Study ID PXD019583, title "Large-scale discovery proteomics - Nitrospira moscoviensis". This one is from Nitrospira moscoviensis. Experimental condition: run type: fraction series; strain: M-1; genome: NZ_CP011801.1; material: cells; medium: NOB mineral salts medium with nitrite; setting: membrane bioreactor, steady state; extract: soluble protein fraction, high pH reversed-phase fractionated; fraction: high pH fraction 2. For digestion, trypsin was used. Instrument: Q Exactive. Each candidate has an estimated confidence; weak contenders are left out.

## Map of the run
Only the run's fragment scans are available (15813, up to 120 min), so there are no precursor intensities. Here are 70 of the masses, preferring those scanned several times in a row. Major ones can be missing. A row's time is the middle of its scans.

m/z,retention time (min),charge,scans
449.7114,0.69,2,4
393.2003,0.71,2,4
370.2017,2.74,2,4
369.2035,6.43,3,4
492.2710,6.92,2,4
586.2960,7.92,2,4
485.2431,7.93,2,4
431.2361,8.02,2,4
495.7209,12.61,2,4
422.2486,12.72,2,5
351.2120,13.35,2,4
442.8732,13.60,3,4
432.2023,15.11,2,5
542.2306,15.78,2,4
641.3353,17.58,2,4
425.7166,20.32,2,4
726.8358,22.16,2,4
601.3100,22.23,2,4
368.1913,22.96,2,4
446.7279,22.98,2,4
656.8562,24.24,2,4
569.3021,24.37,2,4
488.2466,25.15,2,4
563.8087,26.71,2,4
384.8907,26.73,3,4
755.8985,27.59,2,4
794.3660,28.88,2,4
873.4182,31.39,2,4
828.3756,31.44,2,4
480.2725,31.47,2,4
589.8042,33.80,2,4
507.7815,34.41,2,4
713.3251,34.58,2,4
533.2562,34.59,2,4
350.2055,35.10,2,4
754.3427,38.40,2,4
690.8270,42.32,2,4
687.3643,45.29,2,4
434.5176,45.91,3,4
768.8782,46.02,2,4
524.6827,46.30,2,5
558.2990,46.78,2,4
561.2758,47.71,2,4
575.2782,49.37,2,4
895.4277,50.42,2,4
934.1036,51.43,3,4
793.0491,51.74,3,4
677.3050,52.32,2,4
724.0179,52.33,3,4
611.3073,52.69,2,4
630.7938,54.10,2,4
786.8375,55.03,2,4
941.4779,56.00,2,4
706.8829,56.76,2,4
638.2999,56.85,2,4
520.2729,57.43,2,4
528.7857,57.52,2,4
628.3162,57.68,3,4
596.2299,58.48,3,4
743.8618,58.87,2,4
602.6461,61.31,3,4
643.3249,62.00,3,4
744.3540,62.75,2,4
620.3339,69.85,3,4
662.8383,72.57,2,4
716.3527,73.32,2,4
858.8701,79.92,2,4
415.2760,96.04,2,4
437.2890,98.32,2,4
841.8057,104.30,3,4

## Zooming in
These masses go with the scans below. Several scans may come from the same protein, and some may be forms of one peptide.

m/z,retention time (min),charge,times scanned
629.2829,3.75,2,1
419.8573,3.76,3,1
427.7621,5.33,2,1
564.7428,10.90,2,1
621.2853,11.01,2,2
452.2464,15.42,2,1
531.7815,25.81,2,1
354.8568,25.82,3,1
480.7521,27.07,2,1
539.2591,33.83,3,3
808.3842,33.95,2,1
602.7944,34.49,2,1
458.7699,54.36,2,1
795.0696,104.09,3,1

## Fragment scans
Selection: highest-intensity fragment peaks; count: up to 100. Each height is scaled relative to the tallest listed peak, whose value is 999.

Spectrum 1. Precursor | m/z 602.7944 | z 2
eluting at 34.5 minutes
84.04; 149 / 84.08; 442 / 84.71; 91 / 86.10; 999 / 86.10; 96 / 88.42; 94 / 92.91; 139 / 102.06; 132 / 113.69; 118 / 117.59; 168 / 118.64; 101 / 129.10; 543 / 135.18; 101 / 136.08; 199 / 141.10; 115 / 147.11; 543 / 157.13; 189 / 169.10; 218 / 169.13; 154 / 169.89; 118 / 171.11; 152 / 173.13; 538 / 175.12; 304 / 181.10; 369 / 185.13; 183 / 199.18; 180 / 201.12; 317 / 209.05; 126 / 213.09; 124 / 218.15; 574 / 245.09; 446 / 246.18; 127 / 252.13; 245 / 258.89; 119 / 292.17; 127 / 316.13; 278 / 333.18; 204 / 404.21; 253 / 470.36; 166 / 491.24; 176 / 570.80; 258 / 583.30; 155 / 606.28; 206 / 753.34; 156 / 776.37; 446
Annotation: [(147.11, "y(1) +K"), (218.15, "y(2) +A"), (333.18, "y(3) +D"), (404.21, "y(4) +A"), (606.28, "y(6) +SD"), (776.37, "y(8) +GL"), (245.09, "b(2) +M[Oxidation]P"), (316.13, "b(3) +A"), (129.10, "y(1)-18"), (201.12, "y(2)-17"), (181.10, "b(2)-64"), (252.13, "b(3)-64"), (570.80, "parent-64^2"), (84.08, "immonium K-17"), (86.10, "immonium L/I")]
Peptide matches:
#1 M[Oxidation]PALGLSDADAK | 99%
From: Putative dihem cytochrome c (NITMOv2_0741, A0A0K2G990)

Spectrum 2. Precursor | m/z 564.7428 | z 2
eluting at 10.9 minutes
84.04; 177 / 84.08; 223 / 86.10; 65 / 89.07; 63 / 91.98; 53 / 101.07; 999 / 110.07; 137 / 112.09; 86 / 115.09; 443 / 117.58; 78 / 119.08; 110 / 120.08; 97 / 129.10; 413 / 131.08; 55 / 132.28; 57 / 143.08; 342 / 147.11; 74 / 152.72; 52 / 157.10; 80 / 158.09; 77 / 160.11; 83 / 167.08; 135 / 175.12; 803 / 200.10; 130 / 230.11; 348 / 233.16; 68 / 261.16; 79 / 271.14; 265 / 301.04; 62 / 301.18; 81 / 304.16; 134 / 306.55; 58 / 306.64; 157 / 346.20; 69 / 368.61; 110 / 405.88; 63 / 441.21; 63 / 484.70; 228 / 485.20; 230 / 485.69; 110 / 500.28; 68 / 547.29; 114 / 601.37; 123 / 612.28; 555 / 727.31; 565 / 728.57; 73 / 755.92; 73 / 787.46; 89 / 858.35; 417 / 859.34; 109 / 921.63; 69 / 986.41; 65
Annotation: [(175.12, "y(1) +R"), (304.16, "y(2) +E"), (441.21, "y(3) +H"), (612.28, "y(6) +GGG"), (306.64, "y(6)^2"), (727.31, "y(7) +D"), (858.35, "y(8) +M"), (986.41, "y(9) +Q"), (143.08, "b(2) +AA"), (271.14, "b(3) +Q"), (158.09, "y(1)-17"), (484.70, "y(9)-18^2"), (485.20, "y(9)-17^2"), (115.09, "a(2)"), (200.10, "int AQ"), (84.04, "immonium E-18"), (101.07, "immonium Q"), (110.07, "immonium H"), (112.09, "immonium R-17")]
Peptide matches:
#1 AAQMDGGGHER | 99%
From: Cysteine desulfurase IscS (iscS, A0A0K2GIC1)

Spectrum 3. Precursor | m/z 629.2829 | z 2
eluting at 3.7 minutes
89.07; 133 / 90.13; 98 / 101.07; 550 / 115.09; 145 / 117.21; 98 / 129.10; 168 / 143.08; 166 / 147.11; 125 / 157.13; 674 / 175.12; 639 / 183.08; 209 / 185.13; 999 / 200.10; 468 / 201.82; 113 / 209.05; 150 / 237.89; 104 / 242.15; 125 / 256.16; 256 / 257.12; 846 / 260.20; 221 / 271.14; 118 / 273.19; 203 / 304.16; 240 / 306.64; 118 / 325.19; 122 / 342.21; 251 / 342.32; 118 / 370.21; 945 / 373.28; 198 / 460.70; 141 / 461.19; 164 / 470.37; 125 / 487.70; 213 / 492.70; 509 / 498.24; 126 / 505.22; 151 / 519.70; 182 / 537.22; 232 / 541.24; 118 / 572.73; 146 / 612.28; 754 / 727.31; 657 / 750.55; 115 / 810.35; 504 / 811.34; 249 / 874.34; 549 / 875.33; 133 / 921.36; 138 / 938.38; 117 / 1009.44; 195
Against scan 2, the neutral mass is about 129.08 Da heavier. The peaks in common include that scan's y(1), y(2), y(6), y(6)^2 and y(7).
Annotation: [(175.12, "y(1) +R"), (304.16, "y(2) +E"), (498.24, "y(4) +GH"), (612.28, "y(6) +GG"), (306.64, "y(6)^2"), (727.31, "y(7) +D"), (874.34, "y(8) +M[Oxidation]"), (537.22, "y(10)^2 +AQ"), (185.13, "b(2) +IA"), (256.16, "b(3) +A"), (810.35, "y(8)-64"), (492.70, "y(9)-18^2"), (1009.44, "y(10)-64"), (157.13, "a(2)"), (115.09, "int AA-28"), (143.08, "int AA"), (200.10, "int AQ"), (271.14, "int AAQ"), (101.07, "immonium Q")]
Peptide matches:
#1 IAAQM[Oxidation]DGGGHER | 99%
From: Cysteine desulfurase IscS (iscS, A0A0K2GIC1)

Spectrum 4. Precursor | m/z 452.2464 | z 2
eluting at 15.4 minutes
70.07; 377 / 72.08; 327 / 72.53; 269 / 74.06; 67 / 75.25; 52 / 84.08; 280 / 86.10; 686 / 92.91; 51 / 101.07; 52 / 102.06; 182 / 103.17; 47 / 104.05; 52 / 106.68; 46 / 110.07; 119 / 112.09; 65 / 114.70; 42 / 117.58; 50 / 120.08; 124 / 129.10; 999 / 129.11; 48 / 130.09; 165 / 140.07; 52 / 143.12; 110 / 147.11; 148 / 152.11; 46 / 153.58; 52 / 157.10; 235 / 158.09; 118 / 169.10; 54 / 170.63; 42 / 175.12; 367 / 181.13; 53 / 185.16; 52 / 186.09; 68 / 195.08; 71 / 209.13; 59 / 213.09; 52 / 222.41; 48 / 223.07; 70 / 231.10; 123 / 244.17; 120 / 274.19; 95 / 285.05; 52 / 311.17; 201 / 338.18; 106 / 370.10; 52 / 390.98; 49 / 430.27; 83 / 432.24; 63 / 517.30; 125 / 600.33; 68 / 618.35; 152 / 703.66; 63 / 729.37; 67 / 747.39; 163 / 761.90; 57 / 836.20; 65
Annotation: [(175.12, "y(1) +R"), (274.19, "y(2) +V"), (430.27, "y(4) +GV"), (517.30, "y(5) +S"), (618.35, "y(6) +T"), (747.39, "y(7) +E"), (157.10, "b(2) +GV"), (729.37, "b(8)"), (158.09, "y(1)-17"), (600.33, "y(6)-18"), (129.10, "a(2)"), (72.08, "immonium V"), (74.06, "immonium T"), (102.06, "immonium E"), (112.09, "immonium R-17"), (129.11, "immonium R")]
Peptide matches:
#1 GVETSGVVR | 99%
From: Segregation and condensation protein B (scpB, A0A0K2G9Y9)

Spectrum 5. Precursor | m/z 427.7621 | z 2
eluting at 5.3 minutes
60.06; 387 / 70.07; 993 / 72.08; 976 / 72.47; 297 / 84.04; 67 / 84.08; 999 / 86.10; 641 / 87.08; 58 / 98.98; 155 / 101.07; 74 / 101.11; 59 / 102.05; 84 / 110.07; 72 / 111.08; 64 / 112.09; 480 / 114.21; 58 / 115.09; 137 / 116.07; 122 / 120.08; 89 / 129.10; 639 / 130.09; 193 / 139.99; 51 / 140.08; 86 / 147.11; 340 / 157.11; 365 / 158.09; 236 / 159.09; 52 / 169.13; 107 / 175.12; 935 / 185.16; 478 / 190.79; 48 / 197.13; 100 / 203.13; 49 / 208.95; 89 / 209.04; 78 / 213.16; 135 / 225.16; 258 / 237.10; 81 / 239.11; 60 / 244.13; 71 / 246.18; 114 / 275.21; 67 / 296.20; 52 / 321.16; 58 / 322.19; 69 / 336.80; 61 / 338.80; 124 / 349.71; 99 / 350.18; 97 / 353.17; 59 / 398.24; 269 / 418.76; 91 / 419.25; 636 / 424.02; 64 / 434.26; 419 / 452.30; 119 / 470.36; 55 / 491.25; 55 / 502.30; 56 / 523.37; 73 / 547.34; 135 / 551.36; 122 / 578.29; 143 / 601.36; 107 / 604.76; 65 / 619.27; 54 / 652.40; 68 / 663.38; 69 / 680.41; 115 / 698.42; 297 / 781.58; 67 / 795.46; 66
Annotation: [(175.12, "y(1) +R"), (502.30, "y(4) +VVE"), (601.36, "y(5) +V"), (698.42, "y(6) +P"), (349.71, "y(6)^2"), (452.30, "b(4)"), (551.36, "b(5) +V"), (680.41, "b(6) +E"), (157.11, "y(1)-18"), (158.09, "y(1)-17"), (663.38, "b(6)-17"), (523.37, "a(5)"), (418.76, "parent-18^2"), (419.25, "parent-17^2"), (296.20, "int PVV"), (70.07, "immonium P"), (72.08, "immonium V"), (84.04, "immonium E-18"), (102.05, "immonium E"), (112.09, "immonium R-17"), (159.09, "y(1)-17 iso1")]
Peptide matches:
#1 RPVVVER | 99%
From: Histidine kinase (NITMOv2_2557, A0A0K2GDE2)

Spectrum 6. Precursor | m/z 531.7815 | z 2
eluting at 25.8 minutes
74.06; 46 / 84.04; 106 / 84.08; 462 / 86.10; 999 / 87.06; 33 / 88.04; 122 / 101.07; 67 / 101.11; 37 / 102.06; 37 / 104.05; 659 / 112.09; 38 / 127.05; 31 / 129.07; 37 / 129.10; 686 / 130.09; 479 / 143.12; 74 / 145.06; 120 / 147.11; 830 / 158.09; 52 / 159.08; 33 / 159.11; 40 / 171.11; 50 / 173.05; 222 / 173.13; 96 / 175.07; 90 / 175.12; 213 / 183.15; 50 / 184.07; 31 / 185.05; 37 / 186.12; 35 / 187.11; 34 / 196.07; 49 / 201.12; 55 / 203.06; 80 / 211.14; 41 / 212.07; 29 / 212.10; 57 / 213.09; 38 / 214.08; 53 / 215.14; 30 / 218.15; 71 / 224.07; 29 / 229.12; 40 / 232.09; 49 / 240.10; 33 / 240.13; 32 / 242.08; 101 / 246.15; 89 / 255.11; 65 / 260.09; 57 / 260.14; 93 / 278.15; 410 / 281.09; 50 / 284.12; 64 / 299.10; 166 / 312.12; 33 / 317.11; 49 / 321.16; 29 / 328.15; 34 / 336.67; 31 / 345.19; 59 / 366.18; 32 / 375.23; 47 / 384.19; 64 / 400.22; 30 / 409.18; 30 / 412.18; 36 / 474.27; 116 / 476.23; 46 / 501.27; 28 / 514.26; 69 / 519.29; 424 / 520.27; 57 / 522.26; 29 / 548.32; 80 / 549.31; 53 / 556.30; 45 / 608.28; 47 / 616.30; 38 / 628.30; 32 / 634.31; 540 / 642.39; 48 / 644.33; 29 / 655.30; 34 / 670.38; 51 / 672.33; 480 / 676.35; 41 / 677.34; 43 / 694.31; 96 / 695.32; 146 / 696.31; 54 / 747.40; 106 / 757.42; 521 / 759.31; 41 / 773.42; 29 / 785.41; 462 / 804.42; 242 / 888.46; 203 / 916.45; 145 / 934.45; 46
Annotation: [(147.11, "y(1) +K"), (278.15, "y(2) +M"), (549.31, "y(5) +TGI"), (474.27, "y(8)^2 +RLE"), (514.26, "b(4)"), (672.33, "b(6) +TG"), (336.67, "b(6)^2"), (785.41, "b(7) +I"), (916.45, "b(8) +M"), (129.10, "y(1)-18"), (130.09, "y(1)-17"), (260.14, "y(2)-18"), (773.42, "y(7)-18"), (255.11, "b(2)-17"), (655.30, "b(6)-17"), (328.15, "b(6)-17^2"), (88.04, "a(1)"), (644.33, "a(6)"), (757.42, "a(7)"), (888.46, "a(8)"), (143.12, "int GI-28"), (159.08, "int TG"), (171.11, "int GI"), (74.06, "immonium T"), (84.04, "immonium E-18"), (84.08, "immonium K-17"), (86.10, "immonium L/I"), (101.11, "immonium K"), (102.06, "immonium E"), (104.05, "immonium M"), (112.09, "immonium R-17")]
Peptide matches:
#1 DRLETGIMK | 99%
From: Cysteine desulfurase IscS (iscS, A0A0K2GIC1)

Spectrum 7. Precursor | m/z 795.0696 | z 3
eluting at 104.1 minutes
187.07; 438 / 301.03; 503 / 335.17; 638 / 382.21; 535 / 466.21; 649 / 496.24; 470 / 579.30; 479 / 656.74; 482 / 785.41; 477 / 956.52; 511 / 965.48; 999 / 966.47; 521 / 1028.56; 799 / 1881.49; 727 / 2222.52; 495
Annotation: [(335.17, "y(3) +GMK"), (466.21, "y(4) +M"), (579.30, "y(5) +L"), (965.48, "y(9)"), (382.21, "b(4)"), (956.52, "b(9)")]
Peptide matches:
#1 LPGNLNISFAYVEGESLLMGMK | 90%
From: Cysteine desulfurase IscS (iscS, A0A0K2GIC1)

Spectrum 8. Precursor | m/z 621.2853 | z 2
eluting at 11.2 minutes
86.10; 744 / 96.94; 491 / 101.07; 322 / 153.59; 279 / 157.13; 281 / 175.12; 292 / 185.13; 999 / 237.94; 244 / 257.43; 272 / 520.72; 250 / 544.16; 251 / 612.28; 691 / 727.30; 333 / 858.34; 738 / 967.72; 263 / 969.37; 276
Relative to scan 3, this peptide measures about 16.00 Da lighter. The peaks in common include scan 3's b(2), y(1), y(6) and y(7). Moved by the same mass: that scan's y(8) to 858.34.
Annotation: [(175.12, "y(1) +R"), (612.28, "y(6)"), (727.30, "y(7) +D"), (858.34, "y(8) +M"), (185.13, "b(2) +IA"), (969.37, "y(9)-17"), (157.13, "a(2)"), (86.10, "immonium L/I"), (101.07, "immonium Q")]
Peptide matches:
#1 IAAQMDGGGHER | 90%
From: Cysteine desulfurase IscS (iscS, A0A0K2GIC1)

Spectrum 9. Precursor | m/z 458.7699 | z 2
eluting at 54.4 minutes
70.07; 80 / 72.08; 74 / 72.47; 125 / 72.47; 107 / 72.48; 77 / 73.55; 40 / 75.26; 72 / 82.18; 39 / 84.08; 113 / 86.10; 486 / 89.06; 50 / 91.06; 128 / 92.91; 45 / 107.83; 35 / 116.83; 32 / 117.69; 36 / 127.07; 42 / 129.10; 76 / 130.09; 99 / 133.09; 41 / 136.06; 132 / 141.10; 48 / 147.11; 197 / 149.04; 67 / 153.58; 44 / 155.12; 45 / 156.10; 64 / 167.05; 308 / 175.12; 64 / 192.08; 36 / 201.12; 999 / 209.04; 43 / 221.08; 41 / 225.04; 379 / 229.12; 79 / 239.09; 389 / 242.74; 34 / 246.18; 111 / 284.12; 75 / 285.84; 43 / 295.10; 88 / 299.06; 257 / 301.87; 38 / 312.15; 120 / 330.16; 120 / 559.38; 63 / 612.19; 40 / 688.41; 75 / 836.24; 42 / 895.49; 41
Annotation: [(147.11, "y(1) +K"), (246.18, "y(2) +V"), (559.38, "y(5) +SII"), (688.41, "y(6) +E"), (229.12, "b(2) +DI"), (129.10, "y(1)-18"), (130.09, "y(1)-17"), (201.12, "a(2)"), (330.16, "a(3)"), (72.08, "immonium V"), (84.08, "immonium K-17"), (86.10, "immonium L/I")]
Peptide matches:
#1 DIESIIVK | 90%
From: Cation efflux system protein CzcA (czcA, A0A0K2GHG2)

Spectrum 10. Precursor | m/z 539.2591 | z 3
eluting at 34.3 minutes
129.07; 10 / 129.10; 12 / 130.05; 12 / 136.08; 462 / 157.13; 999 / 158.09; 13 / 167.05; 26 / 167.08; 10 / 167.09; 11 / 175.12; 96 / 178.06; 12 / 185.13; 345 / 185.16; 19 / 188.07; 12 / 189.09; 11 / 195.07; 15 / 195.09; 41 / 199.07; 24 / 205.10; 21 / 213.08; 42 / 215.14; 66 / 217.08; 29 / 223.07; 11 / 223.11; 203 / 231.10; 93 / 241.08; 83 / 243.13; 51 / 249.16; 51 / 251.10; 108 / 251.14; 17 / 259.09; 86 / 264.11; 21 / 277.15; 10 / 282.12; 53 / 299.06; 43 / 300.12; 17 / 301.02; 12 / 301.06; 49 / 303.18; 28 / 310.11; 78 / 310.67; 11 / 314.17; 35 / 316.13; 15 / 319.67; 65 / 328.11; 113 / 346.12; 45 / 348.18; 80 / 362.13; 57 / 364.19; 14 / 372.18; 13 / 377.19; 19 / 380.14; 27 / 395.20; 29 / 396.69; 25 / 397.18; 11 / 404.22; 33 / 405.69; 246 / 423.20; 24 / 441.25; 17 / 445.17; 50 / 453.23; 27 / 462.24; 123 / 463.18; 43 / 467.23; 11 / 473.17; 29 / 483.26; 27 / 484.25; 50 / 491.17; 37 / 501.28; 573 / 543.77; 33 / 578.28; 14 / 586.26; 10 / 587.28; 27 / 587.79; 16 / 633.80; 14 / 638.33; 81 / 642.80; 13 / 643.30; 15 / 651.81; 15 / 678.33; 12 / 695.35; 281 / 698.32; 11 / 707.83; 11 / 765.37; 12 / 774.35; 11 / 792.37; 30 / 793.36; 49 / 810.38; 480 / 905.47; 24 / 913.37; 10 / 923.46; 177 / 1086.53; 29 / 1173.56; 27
Annotation: [(175.12, "y(1) +R"), (303.18, "y(2) +Q"), (404.22, "y(3) +T"), (501.28, "y(4) +P"), (251.14, "y(4)^2"), (638.33, "y(5) +H"), (319.67, "y(5)^2"), (695.35, "y(6) +G"), (348.18, "y(6)^2"), (810.38, "y(7) +N[Deamidated]"), (405.69, "y(7)^2"), (923.46, "y(8) +L"), (462.24, "y(8)^2"), (1086.53, "y(9) +Y"), (543.77, "y(9)^2"), (1173.56, "y(10) +S"), (587.28, "y(10)^2"), (651.81, "y(11)^2 +E"), (185.13, "b(2) +AL"), (314.17, "b(3) +E"), (158.09, "y(1)-17"), (483.26, "y(4)-18"), (484.25, "y(4)-17"), (310.67, "y(5)-18^2"), (678.33, "y(6)-17"), (792.37, "y(7)-18"), (793.36, "y(7)-17"), (396.69, "y(7)-18^2"), (397.18, "y(7)-17^2"), (453.23, "y(8)-18^2"), (578.28, "y(10)-18^2"), (642.80, "y(11)-18^2"), (157.13, "a(2)"), (189.09, "int ES-28"), (199.07, "int ES-18"), (215.14, "int LE-28"), (217.08, "int ES"), (223.11, "int SY-28"), (231.10, "int EE-28"), (241.08, "int EE-18"), (243.13, "int LE"), (249.16, "int YL-28"), (251.10, "int SY"), (259.09, "int EE"), (277.15, "int YL"), (328.11, "int EES-18"), (346.12, "int EES"), (362.13, "int ESY-18"), (364.19, "int SYL"), (372.18, "int LEE"), (380.14, "int ESY"), (423.20, "int LN[Deamidated]GH"), (136.08, "immonium Y"), (643.30, "y(11)-18^2 iso1")]
Peptide matches:
#1 ALEESYLN[Deamidated]GHPTQR | 99%
From: Cysteine desulfurase IscS (iscS, A0A0K2GIC1)

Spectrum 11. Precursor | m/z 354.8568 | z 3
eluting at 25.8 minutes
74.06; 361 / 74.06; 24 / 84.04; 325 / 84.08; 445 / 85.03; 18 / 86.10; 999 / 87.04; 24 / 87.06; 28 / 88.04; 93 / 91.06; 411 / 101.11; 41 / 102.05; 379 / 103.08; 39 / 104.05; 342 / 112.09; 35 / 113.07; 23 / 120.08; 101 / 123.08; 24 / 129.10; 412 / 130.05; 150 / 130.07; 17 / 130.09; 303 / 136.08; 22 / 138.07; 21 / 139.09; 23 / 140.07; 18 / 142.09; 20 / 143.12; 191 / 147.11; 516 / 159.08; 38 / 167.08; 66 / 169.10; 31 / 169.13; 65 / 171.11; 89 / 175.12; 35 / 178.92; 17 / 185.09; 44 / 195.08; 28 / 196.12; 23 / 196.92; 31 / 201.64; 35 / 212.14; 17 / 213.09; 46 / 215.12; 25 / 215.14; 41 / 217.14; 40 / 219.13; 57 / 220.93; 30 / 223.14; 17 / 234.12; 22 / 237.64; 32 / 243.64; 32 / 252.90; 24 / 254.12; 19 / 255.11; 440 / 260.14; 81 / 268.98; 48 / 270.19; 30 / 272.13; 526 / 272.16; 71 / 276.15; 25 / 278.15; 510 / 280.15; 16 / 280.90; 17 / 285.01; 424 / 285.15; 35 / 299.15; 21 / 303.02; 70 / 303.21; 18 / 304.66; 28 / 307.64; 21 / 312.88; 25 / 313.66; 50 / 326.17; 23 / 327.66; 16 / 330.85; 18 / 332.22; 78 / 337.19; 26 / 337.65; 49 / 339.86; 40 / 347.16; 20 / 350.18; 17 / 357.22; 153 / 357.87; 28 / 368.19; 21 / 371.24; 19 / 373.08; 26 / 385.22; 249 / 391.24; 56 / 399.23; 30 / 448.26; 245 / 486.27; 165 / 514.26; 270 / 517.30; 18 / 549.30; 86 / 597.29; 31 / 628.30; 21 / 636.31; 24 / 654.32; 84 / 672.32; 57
Same neutral mass as scan 6, in a different charge state and at about the same time. The peaks in common include that scan's b(4), b(6), y(1), y(2) and y(5).
Annotation: [(147.11, "y(1) +K"), (74.06, "y(1)^2"), (278.15, "y(2) +M"), (391.24, "y(3) +I"), (196.12, "y(3)^2"), (448.26, "y(4) +G"), (549.30, "y(5) +T"), (272.13, "b(2) +DR"), (385.22, "b(3) +L"), (514.26, "b(4) +E"), (672.32, "b(6) +TG"), (129.10, "y(1)-18"), (130.09, "y(1)-17"), (260.14, "y(2)-18"), (254.12, "b(2)-18"), (255.11, "b(2)-17"), (368.19, "b(3)-17"), (597.29, "b(5)-18"), (299.15, "b(5)-18^2"), (654.32, "b(6)-18"), (327.66, "b(6)-18^2"), (88.04, "a(1)"), (357.22, "a(3)"), (486.27, "a(4)"), (143.12, "int GI-28"), (159.08, "int TG"), (171.11, "int GI"), (270.19, "int RL"), (272.16, "int TGI"), (399.23, "int RLE"), (84.04, "immonium E-18"), (84.08, "immonium K-17"), (86.10, "immonium L/I"), (101.11, "immonium K"), (102.05, "immonium E"), (104.05, "immonium M"), (112.09, "immonium R-17")]
Peptide matches:
#1 DRLETGIMK | 99%
From: Cysteine desulfurase IscS (iscS, A0A0K2GIC1)

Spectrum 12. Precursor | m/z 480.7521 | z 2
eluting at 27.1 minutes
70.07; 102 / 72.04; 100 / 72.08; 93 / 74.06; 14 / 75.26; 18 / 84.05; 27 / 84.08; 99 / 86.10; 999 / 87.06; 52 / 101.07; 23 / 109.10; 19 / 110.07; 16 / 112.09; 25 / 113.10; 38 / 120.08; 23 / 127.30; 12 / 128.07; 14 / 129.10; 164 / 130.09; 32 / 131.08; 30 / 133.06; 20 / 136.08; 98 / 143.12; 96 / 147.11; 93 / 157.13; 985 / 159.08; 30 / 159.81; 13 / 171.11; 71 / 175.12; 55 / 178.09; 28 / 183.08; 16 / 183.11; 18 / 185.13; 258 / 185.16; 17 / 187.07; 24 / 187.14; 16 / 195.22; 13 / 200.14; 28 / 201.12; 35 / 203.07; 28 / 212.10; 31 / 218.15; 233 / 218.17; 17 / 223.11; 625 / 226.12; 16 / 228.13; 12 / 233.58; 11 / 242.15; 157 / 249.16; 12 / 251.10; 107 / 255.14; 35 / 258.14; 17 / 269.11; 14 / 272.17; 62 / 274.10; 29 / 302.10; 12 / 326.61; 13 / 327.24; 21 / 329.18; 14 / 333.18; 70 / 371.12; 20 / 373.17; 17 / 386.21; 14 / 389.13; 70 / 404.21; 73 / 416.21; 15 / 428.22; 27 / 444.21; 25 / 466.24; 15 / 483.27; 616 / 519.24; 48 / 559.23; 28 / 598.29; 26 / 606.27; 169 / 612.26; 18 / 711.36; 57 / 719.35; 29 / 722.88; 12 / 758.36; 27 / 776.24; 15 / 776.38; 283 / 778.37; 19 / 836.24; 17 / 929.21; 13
Relative to scan 1, the neutral mass is about 244.08 Da lighter. Shared peaks include that scan's y(1), y(2), y(3), y(4), y(6) and y(8).
Annotation: [(147.11, "y(1) +K"), (218.15, "y(2) +A"), (333.18, "y(3) +D"), (404.21, "y(4) +A"), (519.24, "y(5) +D"), (606.27, "y(6) +S"), (719.35, "y(7) +L"), (776.38, "y(8) +G"), (185.13, "b(2) +AL"), (242.15, "b(3) +G"), (129.10, "y(1)-18"), (130.09, "y(1)-17"), (200.14, "y(2)-18"), (201.12, "y(2)-17"), (386.21, "y(4)-18"), (758.36, "y(8)-18"), (157.13, "a(2)"), (143.12, "int LG-28"), (159.08, "int DA-28"), (171.11, "int LG"), (187.07, "int DA"), (203.07, "int SD"), (258.14, "int GLS"), (274.10, "int SDA"), (302.10, "int DAD"), (389.13, "int SDAD"), (84.08, "immonium K-17"), (86.10, "immonium L/I")]
Peptide matches:
#1 ALGLSDADAK | 99%
From: Putative dihem cytochrome c (NITMOv2_0741, A0A0K2G990)

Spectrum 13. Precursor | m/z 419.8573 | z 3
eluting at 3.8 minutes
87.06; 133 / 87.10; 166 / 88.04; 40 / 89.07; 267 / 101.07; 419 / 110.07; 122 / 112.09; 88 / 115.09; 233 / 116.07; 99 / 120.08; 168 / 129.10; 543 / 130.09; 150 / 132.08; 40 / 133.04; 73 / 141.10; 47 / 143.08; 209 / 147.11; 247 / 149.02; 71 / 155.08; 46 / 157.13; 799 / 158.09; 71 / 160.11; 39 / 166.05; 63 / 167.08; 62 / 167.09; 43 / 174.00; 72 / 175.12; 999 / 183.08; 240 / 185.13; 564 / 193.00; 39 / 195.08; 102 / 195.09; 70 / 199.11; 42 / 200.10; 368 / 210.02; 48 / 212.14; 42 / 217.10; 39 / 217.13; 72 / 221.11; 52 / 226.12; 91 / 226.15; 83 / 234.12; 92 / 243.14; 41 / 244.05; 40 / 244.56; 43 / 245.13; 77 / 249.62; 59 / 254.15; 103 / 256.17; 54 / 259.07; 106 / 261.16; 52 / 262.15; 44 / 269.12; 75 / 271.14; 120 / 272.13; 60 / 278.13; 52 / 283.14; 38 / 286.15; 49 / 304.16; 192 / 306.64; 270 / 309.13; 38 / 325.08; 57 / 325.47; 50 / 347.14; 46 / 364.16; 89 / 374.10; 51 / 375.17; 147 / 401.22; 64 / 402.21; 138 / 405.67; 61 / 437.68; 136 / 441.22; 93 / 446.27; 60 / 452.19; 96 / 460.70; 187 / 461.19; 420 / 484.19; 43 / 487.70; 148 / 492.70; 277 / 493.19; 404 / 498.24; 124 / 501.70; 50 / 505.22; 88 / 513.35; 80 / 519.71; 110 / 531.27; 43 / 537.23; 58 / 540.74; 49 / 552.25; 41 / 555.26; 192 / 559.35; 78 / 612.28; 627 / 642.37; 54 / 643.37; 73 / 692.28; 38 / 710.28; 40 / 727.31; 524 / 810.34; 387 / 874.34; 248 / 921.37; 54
Same neutral mass as scan 3, at another charge and at about the same time. The peaks in common include that scan's y(1), y(2), y(4), y(6), y(6)^2, y(7), y(8) and y(10)^2.
Annotation: [(175.12, "y(1) +R"), (304.16, "y(2) +E"), (441.22, "y(3) +H"), (221.11, "y(3)^2"), (498.24, "y(4) +G"), (249.62, "y(4)^2"), (555.26, "y(5) +G"), (278.13, "y(5)^2"), (612.28, "y(6) +G"), (306.64, "y(6)^2"), (727.31, "y(7) +D"), (364.16, "y(7)^2"), (874.34, "y(8) +M[Oxidation]"), (437.68, "y(8)^2"), (501.70, "y(9)^2 +Q"), (537.23, "y(10)^2 +A"), (185.13, "b(2) +IA"), (256.17, "b(3) +A"), (158.09, "y(1)-17"), (286.15, "y(2)-18"), (710.28, "y(7)-17"), (810.34, "y(8)-64"), (405.67, "y(8)-64^2"), (492.70, "y(9)-18^2"), (493.19, "y(9)-17^2"), (505.22, "y(10)-64^2"), (157.13, "a(2)"), (115.09, "int AA-28"), (143.08, "int AA"), (167.09, "int GH-28"), (195.09, "int GH"), (200.10, "int AQ"), (271.14, "int AAQ"), (309.13, "int GGGH"), (347.14, "int AQM[Oxidation]"), (88.04, "immonium D"), (101.07, "immonium Q"), (110.07, "immonium H"), (112.09, "immonium R-17")]
Peptide matches:
#1 IAAQM[Oxidation]DGGGHER | 99%
From: Cysteine desulfurase IscS (iscS, A0A0K2GIC1)

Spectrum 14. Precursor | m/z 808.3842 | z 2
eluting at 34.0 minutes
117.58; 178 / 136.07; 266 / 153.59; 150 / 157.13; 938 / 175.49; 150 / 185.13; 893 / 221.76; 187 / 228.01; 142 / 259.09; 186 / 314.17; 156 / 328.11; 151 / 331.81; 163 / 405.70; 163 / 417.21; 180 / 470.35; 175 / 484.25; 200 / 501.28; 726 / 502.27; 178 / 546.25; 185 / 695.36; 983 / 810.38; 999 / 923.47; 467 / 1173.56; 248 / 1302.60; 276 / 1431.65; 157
The same neutral mass as scan 10, at another charge and at about the same time. Recurring here: scan 10's b(2), b(3), y(4), y(6), y(7), y(7)^2, y(8) and y(10).
Annotation: [(501.28, "y(4)"), (695.36, "y(6) +GH"), (810.38, "y(7) +N[Deamidated]"), (405.70, "y(7)^2"), (923.47, "y(8) +L"), (1173.56, "y(10) +SY"), (1302.60, "y(11) +E"), (1431.65, "y(12) +E"), (185.13, "b(2) +AL"), (314.17, "b(3) +E"), (484.25, "y(4)-17"), (157.13, "a(2)"), (259.09, "int EE"), (136.07, "immonium Y")]
Peptide matches:
#1 ALEESYLN[Deamidated]GHPTQR | 99%
From: Cysteine desulfurase IscS (iscS, A0A0K2GIC1)

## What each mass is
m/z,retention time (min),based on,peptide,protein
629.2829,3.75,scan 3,IAAQM[Oxidation]DGGGHER,iscS
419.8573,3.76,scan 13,IAAQM[Oxidation]DGGGHER,iscS
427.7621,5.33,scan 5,RPVVVER,Histidine kinase (A0A0K2GDE2)
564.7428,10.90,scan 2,AAQMDGGGHER,iscS
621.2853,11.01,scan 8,IAAQMDGGGHER,iscS
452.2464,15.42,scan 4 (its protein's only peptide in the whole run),GVETSGVVR,scpB (rests on one peptide)
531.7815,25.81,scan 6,DRLETGIMK,iscS
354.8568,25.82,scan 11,DRLETGIMK,iscS
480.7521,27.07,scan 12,ALGLSDADAK,Putative dihem cytochrome c (A0A0K2G990)
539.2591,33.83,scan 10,ALEESYLN[Deamidated]GHPTQR,iscS
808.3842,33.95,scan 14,ALEESYLN[Deamidated]GHPTQR,iscS
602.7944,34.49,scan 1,M[Oxidation]PALGLSDADAK,Putative dihem cytochrome c (A0A0K2G990)
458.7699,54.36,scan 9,DIESIIVK,czcA
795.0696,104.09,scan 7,LPGNLNISFAYVEGESLLMGMK,iscS

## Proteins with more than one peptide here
- Scans 1 and 12: 2 peptides of Putative dihem cytochrome c (NITMOv2_0741, A0A0K2G990). These scans cover residues 298-309 of its 333 residues.
- Scans 2, 3, 6, 7, 8, 10, 11, 13 and 14: 5 peptides of Cysteine desulfurase IscS (iscS, A0A0K2GIC1). These scans cover residues 226-237 and 275-319 of its 405 residues.